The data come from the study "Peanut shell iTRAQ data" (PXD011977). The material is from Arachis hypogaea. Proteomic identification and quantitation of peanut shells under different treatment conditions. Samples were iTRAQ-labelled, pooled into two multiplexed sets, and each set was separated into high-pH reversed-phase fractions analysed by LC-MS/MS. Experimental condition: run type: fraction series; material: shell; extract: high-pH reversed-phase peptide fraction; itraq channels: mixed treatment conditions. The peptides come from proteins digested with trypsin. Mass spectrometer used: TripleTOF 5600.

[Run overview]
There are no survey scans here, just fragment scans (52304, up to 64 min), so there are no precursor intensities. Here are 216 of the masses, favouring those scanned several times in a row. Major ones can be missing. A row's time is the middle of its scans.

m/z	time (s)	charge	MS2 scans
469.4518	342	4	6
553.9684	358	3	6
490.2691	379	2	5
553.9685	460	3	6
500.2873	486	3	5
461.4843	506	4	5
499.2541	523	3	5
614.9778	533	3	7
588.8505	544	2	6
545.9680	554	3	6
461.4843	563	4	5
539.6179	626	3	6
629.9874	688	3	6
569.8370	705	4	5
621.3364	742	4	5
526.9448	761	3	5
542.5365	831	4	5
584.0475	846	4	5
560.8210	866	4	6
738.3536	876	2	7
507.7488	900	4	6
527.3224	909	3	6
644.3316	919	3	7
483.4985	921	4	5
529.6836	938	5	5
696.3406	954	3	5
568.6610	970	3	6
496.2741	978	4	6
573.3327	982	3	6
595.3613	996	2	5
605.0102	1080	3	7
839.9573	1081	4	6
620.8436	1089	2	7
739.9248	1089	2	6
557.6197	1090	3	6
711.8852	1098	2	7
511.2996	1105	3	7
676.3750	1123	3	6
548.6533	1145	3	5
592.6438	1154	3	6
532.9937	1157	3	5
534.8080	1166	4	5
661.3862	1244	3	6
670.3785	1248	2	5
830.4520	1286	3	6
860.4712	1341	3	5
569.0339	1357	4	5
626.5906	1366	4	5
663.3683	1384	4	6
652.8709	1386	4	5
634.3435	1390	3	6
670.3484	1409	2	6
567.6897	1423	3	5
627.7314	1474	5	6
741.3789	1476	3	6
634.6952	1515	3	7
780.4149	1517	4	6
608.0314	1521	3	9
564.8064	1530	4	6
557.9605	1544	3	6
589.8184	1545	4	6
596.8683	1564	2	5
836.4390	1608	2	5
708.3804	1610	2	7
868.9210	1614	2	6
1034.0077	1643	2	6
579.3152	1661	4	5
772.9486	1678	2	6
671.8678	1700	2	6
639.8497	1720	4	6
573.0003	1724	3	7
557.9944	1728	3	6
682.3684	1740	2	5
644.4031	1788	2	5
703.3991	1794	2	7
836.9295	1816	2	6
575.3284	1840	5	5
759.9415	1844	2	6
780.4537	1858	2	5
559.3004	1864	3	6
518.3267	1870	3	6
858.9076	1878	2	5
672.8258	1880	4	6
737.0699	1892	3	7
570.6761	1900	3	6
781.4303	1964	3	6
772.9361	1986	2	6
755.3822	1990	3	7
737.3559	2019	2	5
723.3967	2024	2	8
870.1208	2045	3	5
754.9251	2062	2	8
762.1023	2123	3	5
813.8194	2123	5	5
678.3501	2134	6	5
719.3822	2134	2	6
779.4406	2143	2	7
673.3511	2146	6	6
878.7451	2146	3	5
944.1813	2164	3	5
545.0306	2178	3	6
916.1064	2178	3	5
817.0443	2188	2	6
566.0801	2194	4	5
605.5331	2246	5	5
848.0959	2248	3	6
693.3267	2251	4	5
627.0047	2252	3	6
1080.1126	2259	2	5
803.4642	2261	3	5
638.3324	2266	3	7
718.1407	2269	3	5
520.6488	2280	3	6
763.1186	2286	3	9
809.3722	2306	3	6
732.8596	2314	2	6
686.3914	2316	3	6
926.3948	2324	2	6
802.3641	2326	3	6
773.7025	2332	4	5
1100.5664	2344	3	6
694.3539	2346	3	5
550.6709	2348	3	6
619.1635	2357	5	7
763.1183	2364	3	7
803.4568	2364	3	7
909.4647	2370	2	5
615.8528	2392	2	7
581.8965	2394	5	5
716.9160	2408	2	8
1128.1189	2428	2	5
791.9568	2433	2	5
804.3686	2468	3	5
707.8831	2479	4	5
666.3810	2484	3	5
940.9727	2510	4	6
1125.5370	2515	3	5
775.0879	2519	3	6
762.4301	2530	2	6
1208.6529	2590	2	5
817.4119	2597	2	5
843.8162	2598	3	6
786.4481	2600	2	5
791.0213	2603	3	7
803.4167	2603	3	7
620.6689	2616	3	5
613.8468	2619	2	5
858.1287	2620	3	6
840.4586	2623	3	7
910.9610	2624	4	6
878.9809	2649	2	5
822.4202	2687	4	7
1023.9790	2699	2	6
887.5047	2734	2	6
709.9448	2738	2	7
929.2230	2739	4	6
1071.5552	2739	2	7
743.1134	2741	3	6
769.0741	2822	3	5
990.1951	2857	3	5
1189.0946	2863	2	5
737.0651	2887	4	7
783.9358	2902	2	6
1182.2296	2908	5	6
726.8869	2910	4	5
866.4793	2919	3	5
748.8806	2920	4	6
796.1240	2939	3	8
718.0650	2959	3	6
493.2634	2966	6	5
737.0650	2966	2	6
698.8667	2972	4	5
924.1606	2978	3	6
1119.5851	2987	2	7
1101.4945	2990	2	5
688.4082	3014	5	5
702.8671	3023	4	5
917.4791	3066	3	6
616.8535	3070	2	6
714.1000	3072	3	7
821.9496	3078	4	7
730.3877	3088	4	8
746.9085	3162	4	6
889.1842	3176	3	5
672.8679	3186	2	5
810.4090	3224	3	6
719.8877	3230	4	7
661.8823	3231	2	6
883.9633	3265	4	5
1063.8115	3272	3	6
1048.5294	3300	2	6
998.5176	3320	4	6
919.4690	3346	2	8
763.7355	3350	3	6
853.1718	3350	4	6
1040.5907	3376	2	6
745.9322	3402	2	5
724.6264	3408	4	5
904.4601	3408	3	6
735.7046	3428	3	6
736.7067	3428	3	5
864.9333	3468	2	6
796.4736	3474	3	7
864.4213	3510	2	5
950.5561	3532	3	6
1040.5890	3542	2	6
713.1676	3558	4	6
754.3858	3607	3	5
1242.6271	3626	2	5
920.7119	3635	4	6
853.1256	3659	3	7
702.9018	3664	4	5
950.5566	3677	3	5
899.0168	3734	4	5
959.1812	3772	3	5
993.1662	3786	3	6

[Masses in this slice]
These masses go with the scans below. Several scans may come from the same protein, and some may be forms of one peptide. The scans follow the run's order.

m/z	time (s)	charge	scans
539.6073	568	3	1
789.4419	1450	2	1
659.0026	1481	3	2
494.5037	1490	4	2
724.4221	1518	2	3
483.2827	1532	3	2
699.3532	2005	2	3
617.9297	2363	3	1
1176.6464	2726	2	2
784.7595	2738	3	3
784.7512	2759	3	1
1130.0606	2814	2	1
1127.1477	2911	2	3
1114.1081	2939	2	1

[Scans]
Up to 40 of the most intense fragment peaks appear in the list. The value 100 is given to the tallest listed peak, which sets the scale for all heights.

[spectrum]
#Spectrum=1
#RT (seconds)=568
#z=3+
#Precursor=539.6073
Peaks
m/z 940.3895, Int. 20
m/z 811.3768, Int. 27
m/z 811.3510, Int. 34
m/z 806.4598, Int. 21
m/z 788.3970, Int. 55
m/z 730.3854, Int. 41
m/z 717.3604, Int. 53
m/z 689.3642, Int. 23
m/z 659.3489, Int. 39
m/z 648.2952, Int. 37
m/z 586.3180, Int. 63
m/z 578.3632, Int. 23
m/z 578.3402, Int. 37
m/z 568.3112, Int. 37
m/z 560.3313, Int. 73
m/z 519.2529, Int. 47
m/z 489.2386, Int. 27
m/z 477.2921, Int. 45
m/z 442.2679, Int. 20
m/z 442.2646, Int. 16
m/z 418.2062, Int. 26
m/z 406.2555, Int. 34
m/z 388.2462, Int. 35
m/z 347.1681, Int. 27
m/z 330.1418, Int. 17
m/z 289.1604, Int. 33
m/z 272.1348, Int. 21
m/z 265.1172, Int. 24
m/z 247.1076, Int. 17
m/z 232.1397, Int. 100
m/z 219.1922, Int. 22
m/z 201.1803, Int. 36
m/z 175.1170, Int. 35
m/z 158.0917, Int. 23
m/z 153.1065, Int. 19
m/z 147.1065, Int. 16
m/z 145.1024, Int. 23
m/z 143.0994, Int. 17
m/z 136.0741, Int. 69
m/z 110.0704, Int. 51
Interpretation: [iTRAQ8plex]-TATVEYETENR
Match confidence: 99%
Other possibilities: none close
Fragment matches: y1 at 175.12, y2 at 289.16, y3 at 418.21, y4 at 519.25, y5 at 648.30, y6 at 811.35, y7 at 940.39, b1 at 406.26, b2 at 477.29, b3 at 578.34, b5 at 806.46, y1-NH3 at 158.09, y2-NH3 at 272.13, b3-H2O at 560.33, imm Y at 136.07

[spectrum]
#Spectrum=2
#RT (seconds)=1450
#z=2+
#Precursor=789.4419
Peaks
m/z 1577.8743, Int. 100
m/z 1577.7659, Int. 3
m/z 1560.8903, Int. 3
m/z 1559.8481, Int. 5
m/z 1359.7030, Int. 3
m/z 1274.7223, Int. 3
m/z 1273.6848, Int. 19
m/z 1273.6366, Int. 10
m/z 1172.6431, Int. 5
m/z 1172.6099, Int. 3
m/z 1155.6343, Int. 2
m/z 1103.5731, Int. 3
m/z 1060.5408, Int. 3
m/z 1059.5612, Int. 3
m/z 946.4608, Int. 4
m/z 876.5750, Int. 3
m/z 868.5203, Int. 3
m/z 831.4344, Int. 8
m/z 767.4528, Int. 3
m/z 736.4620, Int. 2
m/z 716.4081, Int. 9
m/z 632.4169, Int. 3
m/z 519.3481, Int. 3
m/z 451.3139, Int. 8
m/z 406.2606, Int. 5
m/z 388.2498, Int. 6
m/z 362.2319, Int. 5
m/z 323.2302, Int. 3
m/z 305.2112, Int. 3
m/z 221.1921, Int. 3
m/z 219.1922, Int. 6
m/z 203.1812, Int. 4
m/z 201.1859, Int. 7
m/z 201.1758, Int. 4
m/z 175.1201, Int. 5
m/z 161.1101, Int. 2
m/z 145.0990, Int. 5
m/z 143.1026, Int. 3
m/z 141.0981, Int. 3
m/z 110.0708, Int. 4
Interpretation: [iTRAQ8plex]-TLLDDNSNLLR
Match confidence: 99%
Other possibilities: none close
Fragment matches: y1 at 175.12, y6 at 716.41, y7 at 831.43, y8 at 946.46, y9 at 1059.56, y10 at 1172.64, b1 at 406.26, b2 at 519.35, whole tag at 305.21

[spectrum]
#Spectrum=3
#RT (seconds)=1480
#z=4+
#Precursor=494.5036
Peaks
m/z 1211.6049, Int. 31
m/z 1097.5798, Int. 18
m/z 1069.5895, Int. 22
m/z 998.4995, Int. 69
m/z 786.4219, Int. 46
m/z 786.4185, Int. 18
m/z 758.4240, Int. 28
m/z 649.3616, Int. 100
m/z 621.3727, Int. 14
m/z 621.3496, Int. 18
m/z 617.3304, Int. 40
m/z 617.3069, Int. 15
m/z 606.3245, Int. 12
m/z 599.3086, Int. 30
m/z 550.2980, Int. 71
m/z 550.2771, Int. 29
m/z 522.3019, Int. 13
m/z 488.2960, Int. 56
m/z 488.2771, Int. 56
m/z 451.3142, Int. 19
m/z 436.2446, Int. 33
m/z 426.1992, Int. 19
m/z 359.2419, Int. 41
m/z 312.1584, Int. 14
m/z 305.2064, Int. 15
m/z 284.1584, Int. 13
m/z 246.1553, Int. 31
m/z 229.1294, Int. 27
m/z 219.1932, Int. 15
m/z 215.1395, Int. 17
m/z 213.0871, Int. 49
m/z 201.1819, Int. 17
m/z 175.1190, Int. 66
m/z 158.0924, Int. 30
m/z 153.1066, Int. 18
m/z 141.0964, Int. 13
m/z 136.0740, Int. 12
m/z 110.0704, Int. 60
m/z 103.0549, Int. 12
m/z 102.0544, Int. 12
Interpretation: [iTRAQ8plex]-MNVHPDVNFEELAR
Match confidence: 99%
Other possibilities: none close
Fragment matches: y1 at 175.12, y2 at 246.16, y3 at 359.24, y4 at 488.28, y5 at 617.33, b1 at 436.24, b2 at 550.30, b3 at 649.36, b4 at 786.42, b6 at 998.50, b7 at 1097.58, b8 at 1211.60, y1-NH3 at 158.09, y2-NH3 at 229.13, y5-H2O at 599.31, a2 at 522.30, a3 at 621.37, a4 at 758.42, internal-PD at 213.09, internal-PDVN at 426.20, imm E at 102.05, imm H at 110.07

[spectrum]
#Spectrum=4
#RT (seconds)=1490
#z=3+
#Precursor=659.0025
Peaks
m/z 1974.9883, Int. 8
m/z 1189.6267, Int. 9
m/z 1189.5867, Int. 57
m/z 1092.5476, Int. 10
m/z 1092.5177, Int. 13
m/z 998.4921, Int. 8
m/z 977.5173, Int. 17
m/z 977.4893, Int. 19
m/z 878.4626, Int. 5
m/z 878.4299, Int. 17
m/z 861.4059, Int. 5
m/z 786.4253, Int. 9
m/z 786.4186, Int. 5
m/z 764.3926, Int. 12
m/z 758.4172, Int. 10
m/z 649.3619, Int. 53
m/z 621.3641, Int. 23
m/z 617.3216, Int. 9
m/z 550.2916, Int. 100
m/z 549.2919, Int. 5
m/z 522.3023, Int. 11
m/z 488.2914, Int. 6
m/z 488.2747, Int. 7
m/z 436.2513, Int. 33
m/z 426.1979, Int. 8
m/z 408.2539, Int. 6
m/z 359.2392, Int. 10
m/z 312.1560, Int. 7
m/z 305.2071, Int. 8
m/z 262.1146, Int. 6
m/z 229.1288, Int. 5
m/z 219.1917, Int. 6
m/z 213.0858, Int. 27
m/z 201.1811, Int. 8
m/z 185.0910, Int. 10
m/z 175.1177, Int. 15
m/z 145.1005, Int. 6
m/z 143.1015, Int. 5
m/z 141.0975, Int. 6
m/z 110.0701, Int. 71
The same neutral mass as scan 3, in a different charge state and at about the same time. Shared peaks include that scan's b2, b3, b4, b6, y1, y3, y4 and y5.
Interpretation: [iTRAQ8plex]-MNVHPDVNFEELAR
Match confidence: 99%
Other possibilities: none close
Fragment matches: y1 at 175.12, y3 at 359.24, y4 at 488.27, y5 at 617.32, y6 at 764.39, y7 at 878.43, y8 at 977.52, y9 at 1092.52, y10 at 1189.59, b1 at 436.25, b2 at 550.29, b3 at 649.36, b4 at 786.43, b6 at 998.49, b7^2 at 549.29, y2-NH3 at 229.13, y7-NH3 at 861.41, a1 at 408.25, a2 at 522.30, a3 at 621.36, precursor at 1974.99, internal-PD-CO at 185.09, internal-PD at 213.09, internal-PDV at 312.16, internal-PDVN at 426.20, imm H at 110.07

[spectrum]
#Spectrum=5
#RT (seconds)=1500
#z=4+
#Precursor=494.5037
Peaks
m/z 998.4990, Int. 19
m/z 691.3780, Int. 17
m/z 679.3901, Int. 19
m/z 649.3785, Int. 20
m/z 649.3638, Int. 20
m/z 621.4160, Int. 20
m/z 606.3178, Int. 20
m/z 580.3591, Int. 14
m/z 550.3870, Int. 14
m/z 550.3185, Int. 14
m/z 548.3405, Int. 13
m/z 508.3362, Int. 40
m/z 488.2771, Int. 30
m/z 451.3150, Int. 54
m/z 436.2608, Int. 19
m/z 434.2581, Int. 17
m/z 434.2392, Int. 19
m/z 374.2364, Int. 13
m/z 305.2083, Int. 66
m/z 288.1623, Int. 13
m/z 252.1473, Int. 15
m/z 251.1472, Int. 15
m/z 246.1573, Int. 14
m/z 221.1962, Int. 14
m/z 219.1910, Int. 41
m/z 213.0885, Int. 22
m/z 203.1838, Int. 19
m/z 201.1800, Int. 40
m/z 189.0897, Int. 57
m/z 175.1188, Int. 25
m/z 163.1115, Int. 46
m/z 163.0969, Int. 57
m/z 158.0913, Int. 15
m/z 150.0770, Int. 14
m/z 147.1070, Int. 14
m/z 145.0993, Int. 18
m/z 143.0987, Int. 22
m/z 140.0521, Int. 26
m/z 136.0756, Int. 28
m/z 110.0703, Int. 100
Same neutral mass as scan 4, in a different charge state and at about the same time. Recurring here: scan 4's b1, b3, b6, y1 and y4.
Interpretation: [iTRAQ8plex]-MNVHPDVNFEELAR
Match confidence: 99%
Other possibilities: none close
Fragment matches: y1 at 175.12, y2 at 246.16, y4 at 488.28, b1 at 436.26, b3 at 649.36, b6 at 998.50, b8^2 at 606.32, y1-NH3 at 158.09, imm H at 110.07

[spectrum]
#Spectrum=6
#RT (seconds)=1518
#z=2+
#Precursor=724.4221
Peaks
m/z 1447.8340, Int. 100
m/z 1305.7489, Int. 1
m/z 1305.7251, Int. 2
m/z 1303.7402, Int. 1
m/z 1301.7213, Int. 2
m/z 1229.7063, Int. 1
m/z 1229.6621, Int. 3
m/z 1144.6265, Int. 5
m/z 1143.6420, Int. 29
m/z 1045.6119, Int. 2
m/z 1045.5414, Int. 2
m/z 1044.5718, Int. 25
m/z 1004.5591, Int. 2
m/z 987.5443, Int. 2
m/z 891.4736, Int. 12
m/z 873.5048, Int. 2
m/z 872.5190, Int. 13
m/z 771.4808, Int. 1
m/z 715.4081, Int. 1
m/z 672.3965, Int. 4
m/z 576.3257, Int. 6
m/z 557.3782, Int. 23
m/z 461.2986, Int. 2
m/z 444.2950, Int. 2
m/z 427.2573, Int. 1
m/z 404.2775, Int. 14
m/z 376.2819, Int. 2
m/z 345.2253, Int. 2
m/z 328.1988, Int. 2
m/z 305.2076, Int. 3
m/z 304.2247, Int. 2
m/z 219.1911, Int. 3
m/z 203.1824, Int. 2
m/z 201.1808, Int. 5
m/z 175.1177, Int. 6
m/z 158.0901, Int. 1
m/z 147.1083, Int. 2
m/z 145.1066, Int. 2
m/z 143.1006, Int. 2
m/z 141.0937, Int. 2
Interpretation: [iTRAQ8plex]-VGDTVDLVGIR
Match confidence: 99%
Other possibilities: none close
Fragment matches: y1 at 175.12, y3 at 345.23, y4 at 444.30, y5 at 557.38, y6 at 672.40, y7 at 771.48, y8 at 872.52, y9 at 987.54, y10 at 1044.57, b1 at 404.28, b2 at 461.30, b3 at 576.33, b6 at 891.47, b7 at 1004.56, y1-NH3 at 158.09, y3-NH3 at 328.20, a1 at 376.28, precursor-H2O^2 at 715.41, precursor at 1447.83, internal-VDLV at 427.26

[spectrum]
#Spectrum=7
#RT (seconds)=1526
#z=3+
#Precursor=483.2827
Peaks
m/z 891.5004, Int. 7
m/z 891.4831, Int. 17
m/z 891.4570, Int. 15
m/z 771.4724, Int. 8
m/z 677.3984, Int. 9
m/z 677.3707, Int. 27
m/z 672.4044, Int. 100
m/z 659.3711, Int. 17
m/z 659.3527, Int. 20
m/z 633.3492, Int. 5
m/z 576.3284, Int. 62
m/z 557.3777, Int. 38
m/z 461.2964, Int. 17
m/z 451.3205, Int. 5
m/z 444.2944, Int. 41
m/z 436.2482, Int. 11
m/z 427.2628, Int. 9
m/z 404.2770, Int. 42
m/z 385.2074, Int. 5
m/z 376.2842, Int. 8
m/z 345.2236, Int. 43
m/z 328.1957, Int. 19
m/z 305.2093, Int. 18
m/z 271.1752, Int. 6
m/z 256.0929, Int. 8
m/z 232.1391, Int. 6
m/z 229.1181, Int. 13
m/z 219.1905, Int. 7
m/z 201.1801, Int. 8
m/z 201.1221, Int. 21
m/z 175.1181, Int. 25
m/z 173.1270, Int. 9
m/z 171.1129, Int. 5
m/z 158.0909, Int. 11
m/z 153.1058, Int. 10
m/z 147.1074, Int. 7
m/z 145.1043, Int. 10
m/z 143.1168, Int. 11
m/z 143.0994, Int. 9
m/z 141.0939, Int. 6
The same neutral mass as scan 6, in a different charge state and at about the same time. The peaks in common include that scan's b3, b6, y1, y3, y4, y5, y6 and y7.
Interpretation: [iTRAQ8plex]-VGDTVDLVGIR
Match confidence: 99%
Other possibilities: none close
Fragment matches: y1 at 175.12, y3 at 345.22, y4 at 444.29, y5 at 557.38, y6 at 672.40, y7 at 771.47, b1 at 404.28, b2 at 461.30, b3 at 576.33, b4 at 677.37, b6 at 891.48, y1-NH3 at 158.09, y2-NH3 at 271.18, y3-NH3 at 328.20, y4-NH3 at 427.26, b4-H2O at 659.37, a1 at 376.28, internal-GI-CO at 143.12, internal-GI at 171.11, internal-TV-CO at 173.13, internal-TV at 201.12, internal-DL at 229.12, internal-DLVG at 385.21, whole tag at 305.21

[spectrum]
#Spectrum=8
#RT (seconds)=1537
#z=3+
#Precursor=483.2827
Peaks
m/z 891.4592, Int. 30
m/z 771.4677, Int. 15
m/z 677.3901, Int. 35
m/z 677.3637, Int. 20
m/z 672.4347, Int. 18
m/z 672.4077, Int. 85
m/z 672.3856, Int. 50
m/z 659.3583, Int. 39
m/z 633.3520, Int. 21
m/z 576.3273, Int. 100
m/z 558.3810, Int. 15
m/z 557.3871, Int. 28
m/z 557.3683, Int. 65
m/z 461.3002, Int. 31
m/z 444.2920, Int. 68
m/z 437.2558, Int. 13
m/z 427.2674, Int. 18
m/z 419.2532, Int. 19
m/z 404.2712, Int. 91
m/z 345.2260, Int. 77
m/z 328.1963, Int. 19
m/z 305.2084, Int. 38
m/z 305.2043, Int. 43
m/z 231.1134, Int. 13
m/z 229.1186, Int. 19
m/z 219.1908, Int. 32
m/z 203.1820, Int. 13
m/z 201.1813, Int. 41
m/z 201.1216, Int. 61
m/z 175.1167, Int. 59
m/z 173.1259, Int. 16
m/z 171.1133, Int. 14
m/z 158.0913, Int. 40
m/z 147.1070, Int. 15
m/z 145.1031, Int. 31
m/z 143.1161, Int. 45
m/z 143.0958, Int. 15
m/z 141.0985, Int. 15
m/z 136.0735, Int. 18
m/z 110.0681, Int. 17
Same precursor as scan 7 and at about the same time. Shared peaks include that scan's b2, b3, y1, y3, y4, y5, y6 and y7.
Interpretation: [iTRAQ8plex]-VGDTVDLVGIR
Match confidence: 99%
Other possibilities: none close
Fragment matches: y1 at 175.12, y3 at 345.23, y4 at 444.29, y5 at 557.37, y6 at 672.41, y7 at 771.47, b2 at 461.30, b3 at 576.33, b4 at 677.39, b6 at 891.46, y1-NH3 at 158.09, y3-NH3 at 328.20, y4-NH3 at 427.27, b4-H2O at 659.36, internal-GI-CO at 143.12, internal-GI at 171.11, internal-TV-CO at 173.13, internal-TV at 201.12, internal-DL at 229.12

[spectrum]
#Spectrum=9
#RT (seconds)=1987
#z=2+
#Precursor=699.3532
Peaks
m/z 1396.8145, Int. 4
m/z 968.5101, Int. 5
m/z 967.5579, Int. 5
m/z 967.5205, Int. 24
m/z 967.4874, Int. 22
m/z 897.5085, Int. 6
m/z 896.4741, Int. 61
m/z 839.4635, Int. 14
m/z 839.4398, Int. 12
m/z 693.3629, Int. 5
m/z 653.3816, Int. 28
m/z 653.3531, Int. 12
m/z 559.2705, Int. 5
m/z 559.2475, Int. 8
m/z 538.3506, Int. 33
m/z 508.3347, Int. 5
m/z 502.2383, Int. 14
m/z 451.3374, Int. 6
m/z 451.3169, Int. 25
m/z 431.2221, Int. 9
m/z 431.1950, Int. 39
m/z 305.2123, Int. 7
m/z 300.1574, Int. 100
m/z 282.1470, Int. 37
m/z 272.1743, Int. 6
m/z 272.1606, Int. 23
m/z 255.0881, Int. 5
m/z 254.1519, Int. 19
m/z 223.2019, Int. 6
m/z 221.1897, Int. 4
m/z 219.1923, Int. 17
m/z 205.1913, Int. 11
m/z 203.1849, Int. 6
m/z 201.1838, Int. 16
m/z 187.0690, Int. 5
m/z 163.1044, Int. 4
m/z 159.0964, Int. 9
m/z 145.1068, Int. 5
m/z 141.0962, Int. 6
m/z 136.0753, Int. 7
Interpretation: [Acetyl]-GSLMAGWDSK[iTRAQ8plex]
Match confidence: 99%
Other possibilities: none close
Fragment matches: y1 at 451.32, y2 at 538.35, y3 at 653.38, y4 at 839.46, y5 at 896.47, y6 at 967.52, b2 at 187.07, b3 at 300.16, b4 at 431.20, b5 at 502.24, b6 at 559.25, b3-H2O at 282.15, a3 at 272.16, whole tag at 305.21

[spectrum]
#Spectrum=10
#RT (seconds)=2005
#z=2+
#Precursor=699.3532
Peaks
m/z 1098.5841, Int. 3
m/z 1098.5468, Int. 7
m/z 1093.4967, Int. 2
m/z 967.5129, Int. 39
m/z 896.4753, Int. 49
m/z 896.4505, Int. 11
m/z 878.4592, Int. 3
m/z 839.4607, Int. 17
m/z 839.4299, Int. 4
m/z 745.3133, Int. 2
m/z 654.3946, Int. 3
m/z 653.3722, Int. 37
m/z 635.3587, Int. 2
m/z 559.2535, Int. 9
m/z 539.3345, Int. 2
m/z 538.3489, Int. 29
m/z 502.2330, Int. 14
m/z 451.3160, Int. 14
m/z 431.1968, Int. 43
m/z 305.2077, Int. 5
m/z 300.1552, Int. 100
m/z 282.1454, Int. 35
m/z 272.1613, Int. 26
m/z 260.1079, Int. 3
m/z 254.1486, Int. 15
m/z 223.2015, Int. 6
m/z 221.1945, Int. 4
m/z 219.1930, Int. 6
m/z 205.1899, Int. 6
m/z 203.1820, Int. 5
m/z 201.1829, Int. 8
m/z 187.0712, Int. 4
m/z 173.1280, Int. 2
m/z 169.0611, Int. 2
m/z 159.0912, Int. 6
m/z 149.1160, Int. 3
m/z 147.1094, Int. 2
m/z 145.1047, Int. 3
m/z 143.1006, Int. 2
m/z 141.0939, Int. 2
The same precursor as scan 9 and at about the same time. Recurring here: that scan's b5, b6, y1, y2, y3, y4, y5 and y6.
Interpretation: [Acetyl]-GSLMAGWDSK[iTRAQ8plex]
Match confidence: 99%
Other possibilities: none close
Fragment matches: y1 at 451.32, y2 at 538.35, y3 at 653.37, y4 at 839.46, y5 at 896.48, y6 at 967.51, y7 at 1098.55, b2 at 187.07, b3 at 300.16, b4 at 431.20, b5 at 502.23, b6 at 559.25, y3-H2O at 635.36, y5-H2O at 878.46, b2-H2O at 169.06, b3-H2O at 282.15, a3 at 272.16, internal-MAG at 260.11, imm W at 159.09

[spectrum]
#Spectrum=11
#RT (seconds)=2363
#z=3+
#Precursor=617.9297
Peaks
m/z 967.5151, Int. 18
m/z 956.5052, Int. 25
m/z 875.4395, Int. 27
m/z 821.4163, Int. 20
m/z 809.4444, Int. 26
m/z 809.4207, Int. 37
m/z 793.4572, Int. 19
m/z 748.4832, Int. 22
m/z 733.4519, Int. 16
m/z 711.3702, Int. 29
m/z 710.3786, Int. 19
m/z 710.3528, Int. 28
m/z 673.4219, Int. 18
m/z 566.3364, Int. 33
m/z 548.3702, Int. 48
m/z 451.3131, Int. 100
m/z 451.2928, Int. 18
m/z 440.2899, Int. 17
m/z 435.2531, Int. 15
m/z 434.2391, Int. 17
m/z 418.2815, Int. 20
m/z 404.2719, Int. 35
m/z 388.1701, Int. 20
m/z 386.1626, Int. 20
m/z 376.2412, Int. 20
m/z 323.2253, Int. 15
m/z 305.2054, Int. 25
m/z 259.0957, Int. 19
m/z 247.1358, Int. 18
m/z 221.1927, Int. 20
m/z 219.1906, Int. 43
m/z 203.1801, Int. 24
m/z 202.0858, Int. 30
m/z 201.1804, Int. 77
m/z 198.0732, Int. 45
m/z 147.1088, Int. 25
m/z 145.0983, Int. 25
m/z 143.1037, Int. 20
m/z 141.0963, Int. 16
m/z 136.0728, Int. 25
Interpretation: [Acetyl]-GEVASGGGC[Carbamidomethyl]C[Carbamidomethyl]PPMDLFR
Match confidence: 60%
Other possibilities: something unlisted [40%]
Fragment matches: y7 at 875.44

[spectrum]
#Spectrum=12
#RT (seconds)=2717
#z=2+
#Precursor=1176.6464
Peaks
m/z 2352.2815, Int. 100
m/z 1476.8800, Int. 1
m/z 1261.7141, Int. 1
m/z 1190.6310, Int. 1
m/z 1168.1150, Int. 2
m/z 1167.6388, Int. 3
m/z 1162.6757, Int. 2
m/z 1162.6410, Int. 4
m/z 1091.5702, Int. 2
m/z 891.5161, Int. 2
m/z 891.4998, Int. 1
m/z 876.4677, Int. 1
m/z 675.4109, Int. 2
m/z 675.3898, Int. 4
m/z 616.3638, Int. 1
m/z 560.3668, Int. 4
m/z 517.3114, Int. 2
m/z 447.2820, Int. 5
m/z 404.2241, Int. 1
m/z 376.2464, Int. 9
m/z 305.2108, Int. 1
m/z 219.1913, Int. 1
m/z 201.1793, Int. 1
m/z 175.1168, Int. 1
Interpretation: [iTRAQ8plex]-AAIDSNSQVGTIFQVLQTR
Match confidence: 99%
Other possibilities: none close
Fragment matches: y1 at 175.12, y3 at 404.22, y4 at 517.31, y5 at 616.36, y7 at 891.50, y10 at 1162.64, y11 at 1261.71, b1 at 376.25, b2 at 447.28, b3 at 560.37, b4 at 675.39, b6 at 876.47, b8 at 1091.57, b9 at 1190.63, precursor-H2O^2 at 1167.64, precursor-NH3^2 at 1168.12, whole tag at 305.21

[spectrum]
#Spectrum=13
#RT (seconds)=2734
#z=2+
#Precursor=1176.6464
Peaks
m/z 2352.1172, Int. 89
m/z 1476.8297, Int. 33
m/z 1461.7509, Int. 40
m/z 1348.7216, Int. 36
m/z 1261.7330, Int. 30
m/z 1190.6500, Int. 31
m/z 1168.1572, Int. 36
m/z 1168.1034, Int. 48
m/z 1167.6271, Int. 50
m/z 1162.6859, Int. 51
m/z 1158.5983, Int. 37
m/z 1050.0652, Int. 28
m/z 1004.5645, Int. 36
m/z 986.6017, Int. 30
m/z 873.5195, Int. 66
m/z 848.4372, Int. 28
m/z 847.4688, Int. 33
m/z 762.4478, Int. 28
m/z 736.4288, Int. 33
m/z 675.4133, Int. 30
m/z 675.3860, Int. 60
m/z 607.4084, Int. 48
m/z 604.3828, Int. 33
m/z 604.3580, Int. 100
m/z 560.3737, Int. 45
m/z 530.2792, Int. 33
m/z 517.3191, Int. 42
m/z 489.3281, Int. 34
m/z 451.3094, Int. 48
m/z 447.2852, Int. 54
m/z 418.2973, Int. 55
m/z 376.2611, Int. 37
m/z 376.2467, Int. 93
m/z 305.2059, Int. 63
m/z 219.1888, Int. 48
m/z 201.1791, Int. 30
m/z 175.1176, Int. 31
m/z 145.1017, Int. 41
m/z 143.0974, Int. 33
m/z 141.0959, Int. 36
The same precursor as scan 12 and at about the same time. Shared peaks include scan 12's b1, b2, b3, b4, b9, y1, y4 and y11.
Interpretation: [iTRAQ8plex]-AAIDSNSQVGTIFQVLQTR
Match confidence: 99%
Other possibilities: none close
Fragment matches: y1 at 175.12, y4 at 517.32, y10 at 1162.69, y11 at 1261.73, y13 at 1476.83, b1 at 376.25, b2 at 447.29, b3 at 560.37, b4 at 675.39, b5 at 762.45, b9 at 1190.65, b11 at 1348.72, y8-H2O at 986.60, precursor-H2O^2 at 1167.63, precursor-NH3^2 at 1168.16

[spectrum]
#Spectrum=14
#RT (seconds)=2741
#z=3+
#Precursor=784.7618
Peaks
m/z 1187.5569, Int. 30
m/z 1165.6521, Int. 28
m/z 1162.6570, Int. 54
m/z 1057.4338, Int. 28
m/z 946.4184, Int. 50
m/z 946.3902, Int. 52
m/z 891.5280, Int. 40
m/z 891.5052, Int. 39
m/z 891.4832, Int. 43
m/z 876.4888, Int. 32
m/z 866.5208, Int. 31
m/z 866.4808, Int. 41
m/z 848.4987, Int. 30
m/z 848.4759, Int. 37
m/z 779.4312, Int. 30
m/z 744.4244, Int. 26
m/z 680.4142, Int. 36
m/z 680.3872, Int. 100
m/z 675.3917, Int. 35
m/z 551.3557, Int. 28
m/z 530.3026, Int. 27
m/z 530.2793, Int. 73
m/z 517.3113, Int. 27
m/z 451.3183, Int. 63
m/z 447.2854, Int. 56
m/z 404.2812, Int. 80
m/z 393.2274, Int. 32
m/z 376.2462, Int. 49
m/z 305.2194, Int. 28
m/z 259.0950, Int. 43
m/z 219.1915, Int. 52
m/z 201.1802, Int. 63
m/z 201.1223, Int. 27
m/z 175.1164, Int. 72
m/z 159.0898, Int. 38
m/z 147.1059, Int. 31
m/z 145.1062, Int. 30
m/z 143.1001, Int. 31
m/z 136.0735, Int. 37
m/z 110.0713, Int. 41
Same neutral mass as scan 12, in a different charge state and at about the same time. Shared peaks include scan 12's b1, b2, b4, y1, y4, y7 and y10.
Interpretation: [iTRAQ8plex]-AAIDSNSQVGTIFQVLQTR
Match confidence: 99%
Other possibilities: none close
Fragment matches: y1 at 175.12, y4 at 517.31, y6 at 744.42, y7 at 891.51, y10 at 1162.66, b1 at 376.25, b2 at 447.29, b4 at 675.39, b6 at 876.49, a6 at 848.48

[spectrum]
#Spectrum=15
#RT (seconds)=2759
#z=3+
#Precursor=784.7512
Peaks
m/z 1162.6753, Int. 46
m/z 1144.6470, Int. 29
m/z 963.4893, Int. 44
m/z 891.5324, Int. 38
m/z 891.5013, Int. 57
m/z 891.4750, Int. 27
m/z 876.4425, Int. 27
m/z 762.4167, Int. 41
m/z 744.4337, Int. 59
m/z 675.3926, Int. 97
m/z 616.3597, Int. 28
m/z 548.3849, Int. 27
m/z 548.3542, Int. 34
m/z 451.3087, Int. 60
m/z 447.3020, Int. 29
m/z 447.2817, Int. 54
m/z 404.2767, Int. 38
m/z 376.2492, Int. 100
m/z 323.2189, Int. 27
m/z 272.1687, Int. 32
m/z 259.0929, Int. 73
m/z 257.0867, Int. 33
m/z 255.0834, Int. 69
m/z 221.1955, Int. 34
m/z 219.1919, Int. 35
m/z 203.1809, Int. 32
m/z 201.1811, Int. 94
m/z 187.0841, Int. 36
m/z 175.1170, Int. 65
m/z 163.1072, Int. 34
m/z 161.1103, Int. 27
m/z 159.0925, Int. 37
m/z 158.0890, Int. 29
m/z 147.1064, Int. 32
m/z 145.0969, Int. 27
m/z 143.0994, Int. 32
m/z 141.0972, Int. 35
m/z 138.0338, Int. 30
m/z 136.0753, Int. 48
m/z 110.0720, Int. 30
Same precursor as scan 14 and at about the same time. Recurring here: scan 14's b1, b2, b4, y1, y6, y7 and y10.
Interpretation: [iTRAQ8plex]-AAIDSNSQVGTIFQVLQTR
Match confidence: 90%
Other possibilities: none close
Fragment matches: y1 at 175.12, y6 at 744.43, y7 at 891.50, y10 at 1162.68, b1 at 376.25, b2 at 447.28, b4 at 675.39, b5 at 762.42, b7 at 963.49, y1-NH3 at 158.09, y10-H2O at 1144.65

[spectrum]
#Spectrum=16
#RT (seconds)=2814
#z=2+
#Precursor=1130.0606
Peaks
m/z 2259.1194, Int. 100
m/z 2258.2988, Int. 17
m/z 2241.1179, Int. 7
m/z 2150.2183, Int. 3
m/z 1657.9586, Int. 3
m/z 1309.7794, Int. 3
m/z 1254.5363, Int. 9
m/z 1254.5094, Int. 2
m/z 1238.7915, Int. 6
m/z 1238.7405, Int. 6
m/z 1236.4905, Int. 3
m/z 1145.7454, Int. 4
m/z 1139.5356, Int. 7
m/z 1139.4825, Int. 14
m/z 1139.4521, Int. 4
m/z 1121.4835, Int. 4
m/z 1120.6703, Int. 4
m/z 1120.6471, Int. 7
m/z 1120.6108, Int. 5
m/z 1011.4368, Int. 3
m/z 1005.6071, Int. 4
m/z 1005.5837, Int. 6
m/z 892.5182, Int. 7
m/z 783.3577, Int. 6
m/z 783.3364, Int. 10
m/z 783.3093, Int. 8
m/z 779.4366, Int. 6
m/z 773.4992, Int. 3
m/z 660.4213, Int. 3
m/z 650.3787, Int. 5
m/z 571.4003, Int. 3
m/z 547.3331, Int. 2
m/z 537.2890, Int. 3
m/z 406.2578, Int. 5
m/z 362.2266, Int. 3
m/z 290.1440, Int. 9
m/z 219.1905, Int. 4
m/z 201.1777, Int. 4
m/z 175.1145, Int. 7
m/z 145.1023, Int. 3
Interpretation: [iTRAQ8plex]-TMLELLN[Deamidated]QLDGFSSDDR
Match confidence: 99%
Other possibilities: none close
Fragment matches: y2 at 290.14, y7 at 783.34, y9 at 1011.44, y10 at 1139.48, y11 at 1254.54, b1 at 406.26, b3 at 650.38, b4 at 779.44, b5 at 892.52, b6 at 1005.61, b7 at 1120.61, y10-H2O at 1121.48, y11-H2O at 1236.49, precursor at 2259.12

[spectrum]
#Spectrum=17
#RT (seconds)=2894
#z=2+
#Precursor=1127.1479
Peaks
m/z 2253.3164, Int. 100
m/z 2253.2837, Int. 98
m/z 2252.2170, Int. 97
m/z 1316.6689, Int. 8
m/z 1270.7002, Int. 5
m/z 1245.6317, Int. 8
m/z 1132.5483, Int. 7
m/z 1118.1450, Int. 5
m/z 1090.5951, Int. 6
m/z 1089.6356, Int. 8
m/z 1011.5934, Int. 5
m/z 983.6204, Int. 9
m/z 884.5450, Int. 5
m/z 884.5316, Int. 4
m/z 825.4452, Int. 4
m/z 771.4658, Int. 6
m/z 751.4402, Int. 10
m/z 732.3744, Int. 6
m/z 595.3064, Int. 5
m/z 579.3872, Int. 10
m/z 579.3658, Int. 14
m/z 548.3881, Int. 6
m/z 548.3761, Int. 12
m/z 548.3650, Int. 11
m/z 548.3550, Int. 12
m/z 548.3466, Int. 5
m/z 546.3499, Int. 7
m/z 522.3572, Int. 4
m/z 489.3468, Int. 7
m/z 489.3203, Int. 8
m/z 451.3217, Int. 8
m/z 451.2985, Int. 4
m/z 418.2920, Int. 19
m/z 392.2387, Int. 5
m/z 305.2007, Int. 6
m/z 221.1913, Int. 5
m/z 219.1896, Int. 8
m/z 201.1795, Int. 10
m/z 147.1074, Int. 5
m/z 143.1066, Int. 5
Interpretation: [iTRAQ8plex]-LAGPQLVQMFIGDGAK[iTRAQ8plex]
Match confidence: 90%
Other possibilities: none close
Fragment matches: y1 at 451.32, y2 at 522.36, y3 at 579.39, y7 at 1011.59, y9 at 1270.70, b1 at 418.29, b3 at 546.35, b5 at 771.47, b6 at 884.55, b7 at 983.62, precursor-H2O^2 at 1118.15, precursor at 2253.28

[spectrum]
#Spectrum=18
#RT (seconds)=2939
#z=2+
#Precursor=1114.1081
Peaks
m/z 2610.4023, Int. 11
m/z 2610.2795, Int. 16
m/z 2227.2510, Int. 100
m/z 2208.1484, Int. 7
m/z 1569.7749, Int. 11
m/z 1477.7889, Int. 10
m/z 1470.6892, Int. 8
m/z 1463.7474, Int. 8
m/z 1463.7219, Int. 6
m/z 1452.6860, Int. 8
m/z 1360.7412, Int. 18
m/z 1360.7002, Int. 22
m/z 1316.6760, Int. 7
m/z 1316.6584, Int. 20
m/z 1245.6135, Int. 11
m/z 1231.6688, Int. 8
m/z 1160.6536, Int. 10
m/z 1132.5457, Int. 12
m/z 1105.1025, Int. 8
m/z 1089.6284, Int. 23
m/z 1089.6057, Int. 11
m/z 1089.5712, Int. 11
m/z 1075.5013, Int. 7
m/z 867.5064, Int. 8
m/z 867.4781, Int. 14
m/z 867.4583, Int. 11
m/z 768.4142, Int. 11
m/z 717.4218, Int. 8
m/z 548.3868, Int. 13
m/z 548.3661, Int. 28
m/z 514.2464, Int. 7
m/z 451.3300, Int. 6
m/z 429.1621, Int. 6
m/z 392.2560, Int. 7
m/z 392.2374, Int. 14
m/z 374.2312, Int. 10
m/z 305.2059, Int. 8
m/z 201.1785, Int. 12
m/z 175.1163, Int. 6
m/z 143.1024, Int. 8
Interpretation: [iTRAQ8plex]-TQSFVPSELSGIFGGQLR
Match confidence: 60%
Other possibilities: something unlisted [40%]
Fragment matches: y1 at 175.12, y13 at 1360.74, b4 at 768.41, b5 at 867.48, precursor-H2O^2 at 1105.10

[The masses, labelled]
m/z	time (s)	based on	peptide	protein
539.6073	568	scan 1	[iTRAQ8plex]-TATVEYETENR	Elongation factor Tu (A0A445AB33)
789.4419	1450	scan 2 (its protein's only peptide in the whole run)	[iTRAQ8plex]-TLLDDNSNLLR	Agenet domain-containing protein (A0A444XJI9) (rests on one peptide)
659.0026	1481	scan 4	[iTRAQ8plex]-MNVHPDVNFEELAR	AAA+ ATPase domain-containing protein (A0A444YJW3)
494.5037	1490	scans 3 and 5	[iTRAQ8plex]-MNVHPDVNFEELAR	AAA+ ATPase domain-containing protein (A0A444YJW3)
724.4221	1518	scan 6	[iTRAQ8plex]-VGDTVDLVGIR	Elongation factor Tu (A0A445AB33)
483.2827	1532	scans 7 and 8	[iTRAQ8plex]-VGDTVDLVGIR	Elongation factor Tu (A0A445AB33)
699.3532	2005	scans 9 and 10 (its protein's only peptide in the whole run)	[Acetyl]-GSLMAGWDSK[iTRAQ8plex]	Uncharacterized protein (A0A444YWT5) (rests on one peptide)
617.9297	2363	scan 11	[Acetyl]-GEVASGGGC[Carbamidomethyl]C[Carbamidomethyl]PPMDLFR (uncertain)	V-type proton ATPase subunit a (A0A445A8H3), if the peptide is right
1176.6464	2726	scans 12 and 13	[iTRAQ8plex]-AAIDSNSQVGTIFQVLQTR	V-type proton ATPase subunit a (A0A445A8H3)
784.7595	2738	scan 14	[iTRAQ8plex]-AAIDSNSQVGTIFQVLQTR	V-type proton ATPase subunit a (A0A445A8H3)
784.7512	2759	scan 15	[iTRAQ8plex]-AAIDSNSQVGTIFQVLQTR	V-type proton ATPase subunit a (A0A445A8H3)
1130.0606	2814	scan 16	[iTRAQ8plex]-TMLELLN[Deamidated]QLDGFSSDDR	AAA+ ATPase domain-containing protein (A0A444YJW3)
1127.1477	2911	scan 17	[iTRAQ8plex]-LAGPQLVQMFIGDGAK[iTRAQ8plex]	AAA+ ATPase domain-containing protein (A0A444YJW3)
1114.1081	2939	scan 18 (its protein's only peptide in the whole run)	[iTRAQ8plex]-TQSFVPSELSGIFGGQLR (uncertain)	Ubiquitin carboxyl-terminal hydrolase (A0A445E245), if the peptide is right (rests on one peptide)

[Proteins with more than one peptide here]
- Scans 1, 6, 7 and 8: 2 peptides of Elongation factor Tu (Ahy_B03g068713, A0A445AB33). These scans cover residues 145-155 and 329-339 of its 489 residues.
- Scans 3, 4, 5, 16 and 17: 3 peptides of AAA+ ATPase domain-containing protein (Ahy_B06g081011, A0A444YJW3). These scans cover residues 251-266, 309-325 and 373-386 of its 439 residues.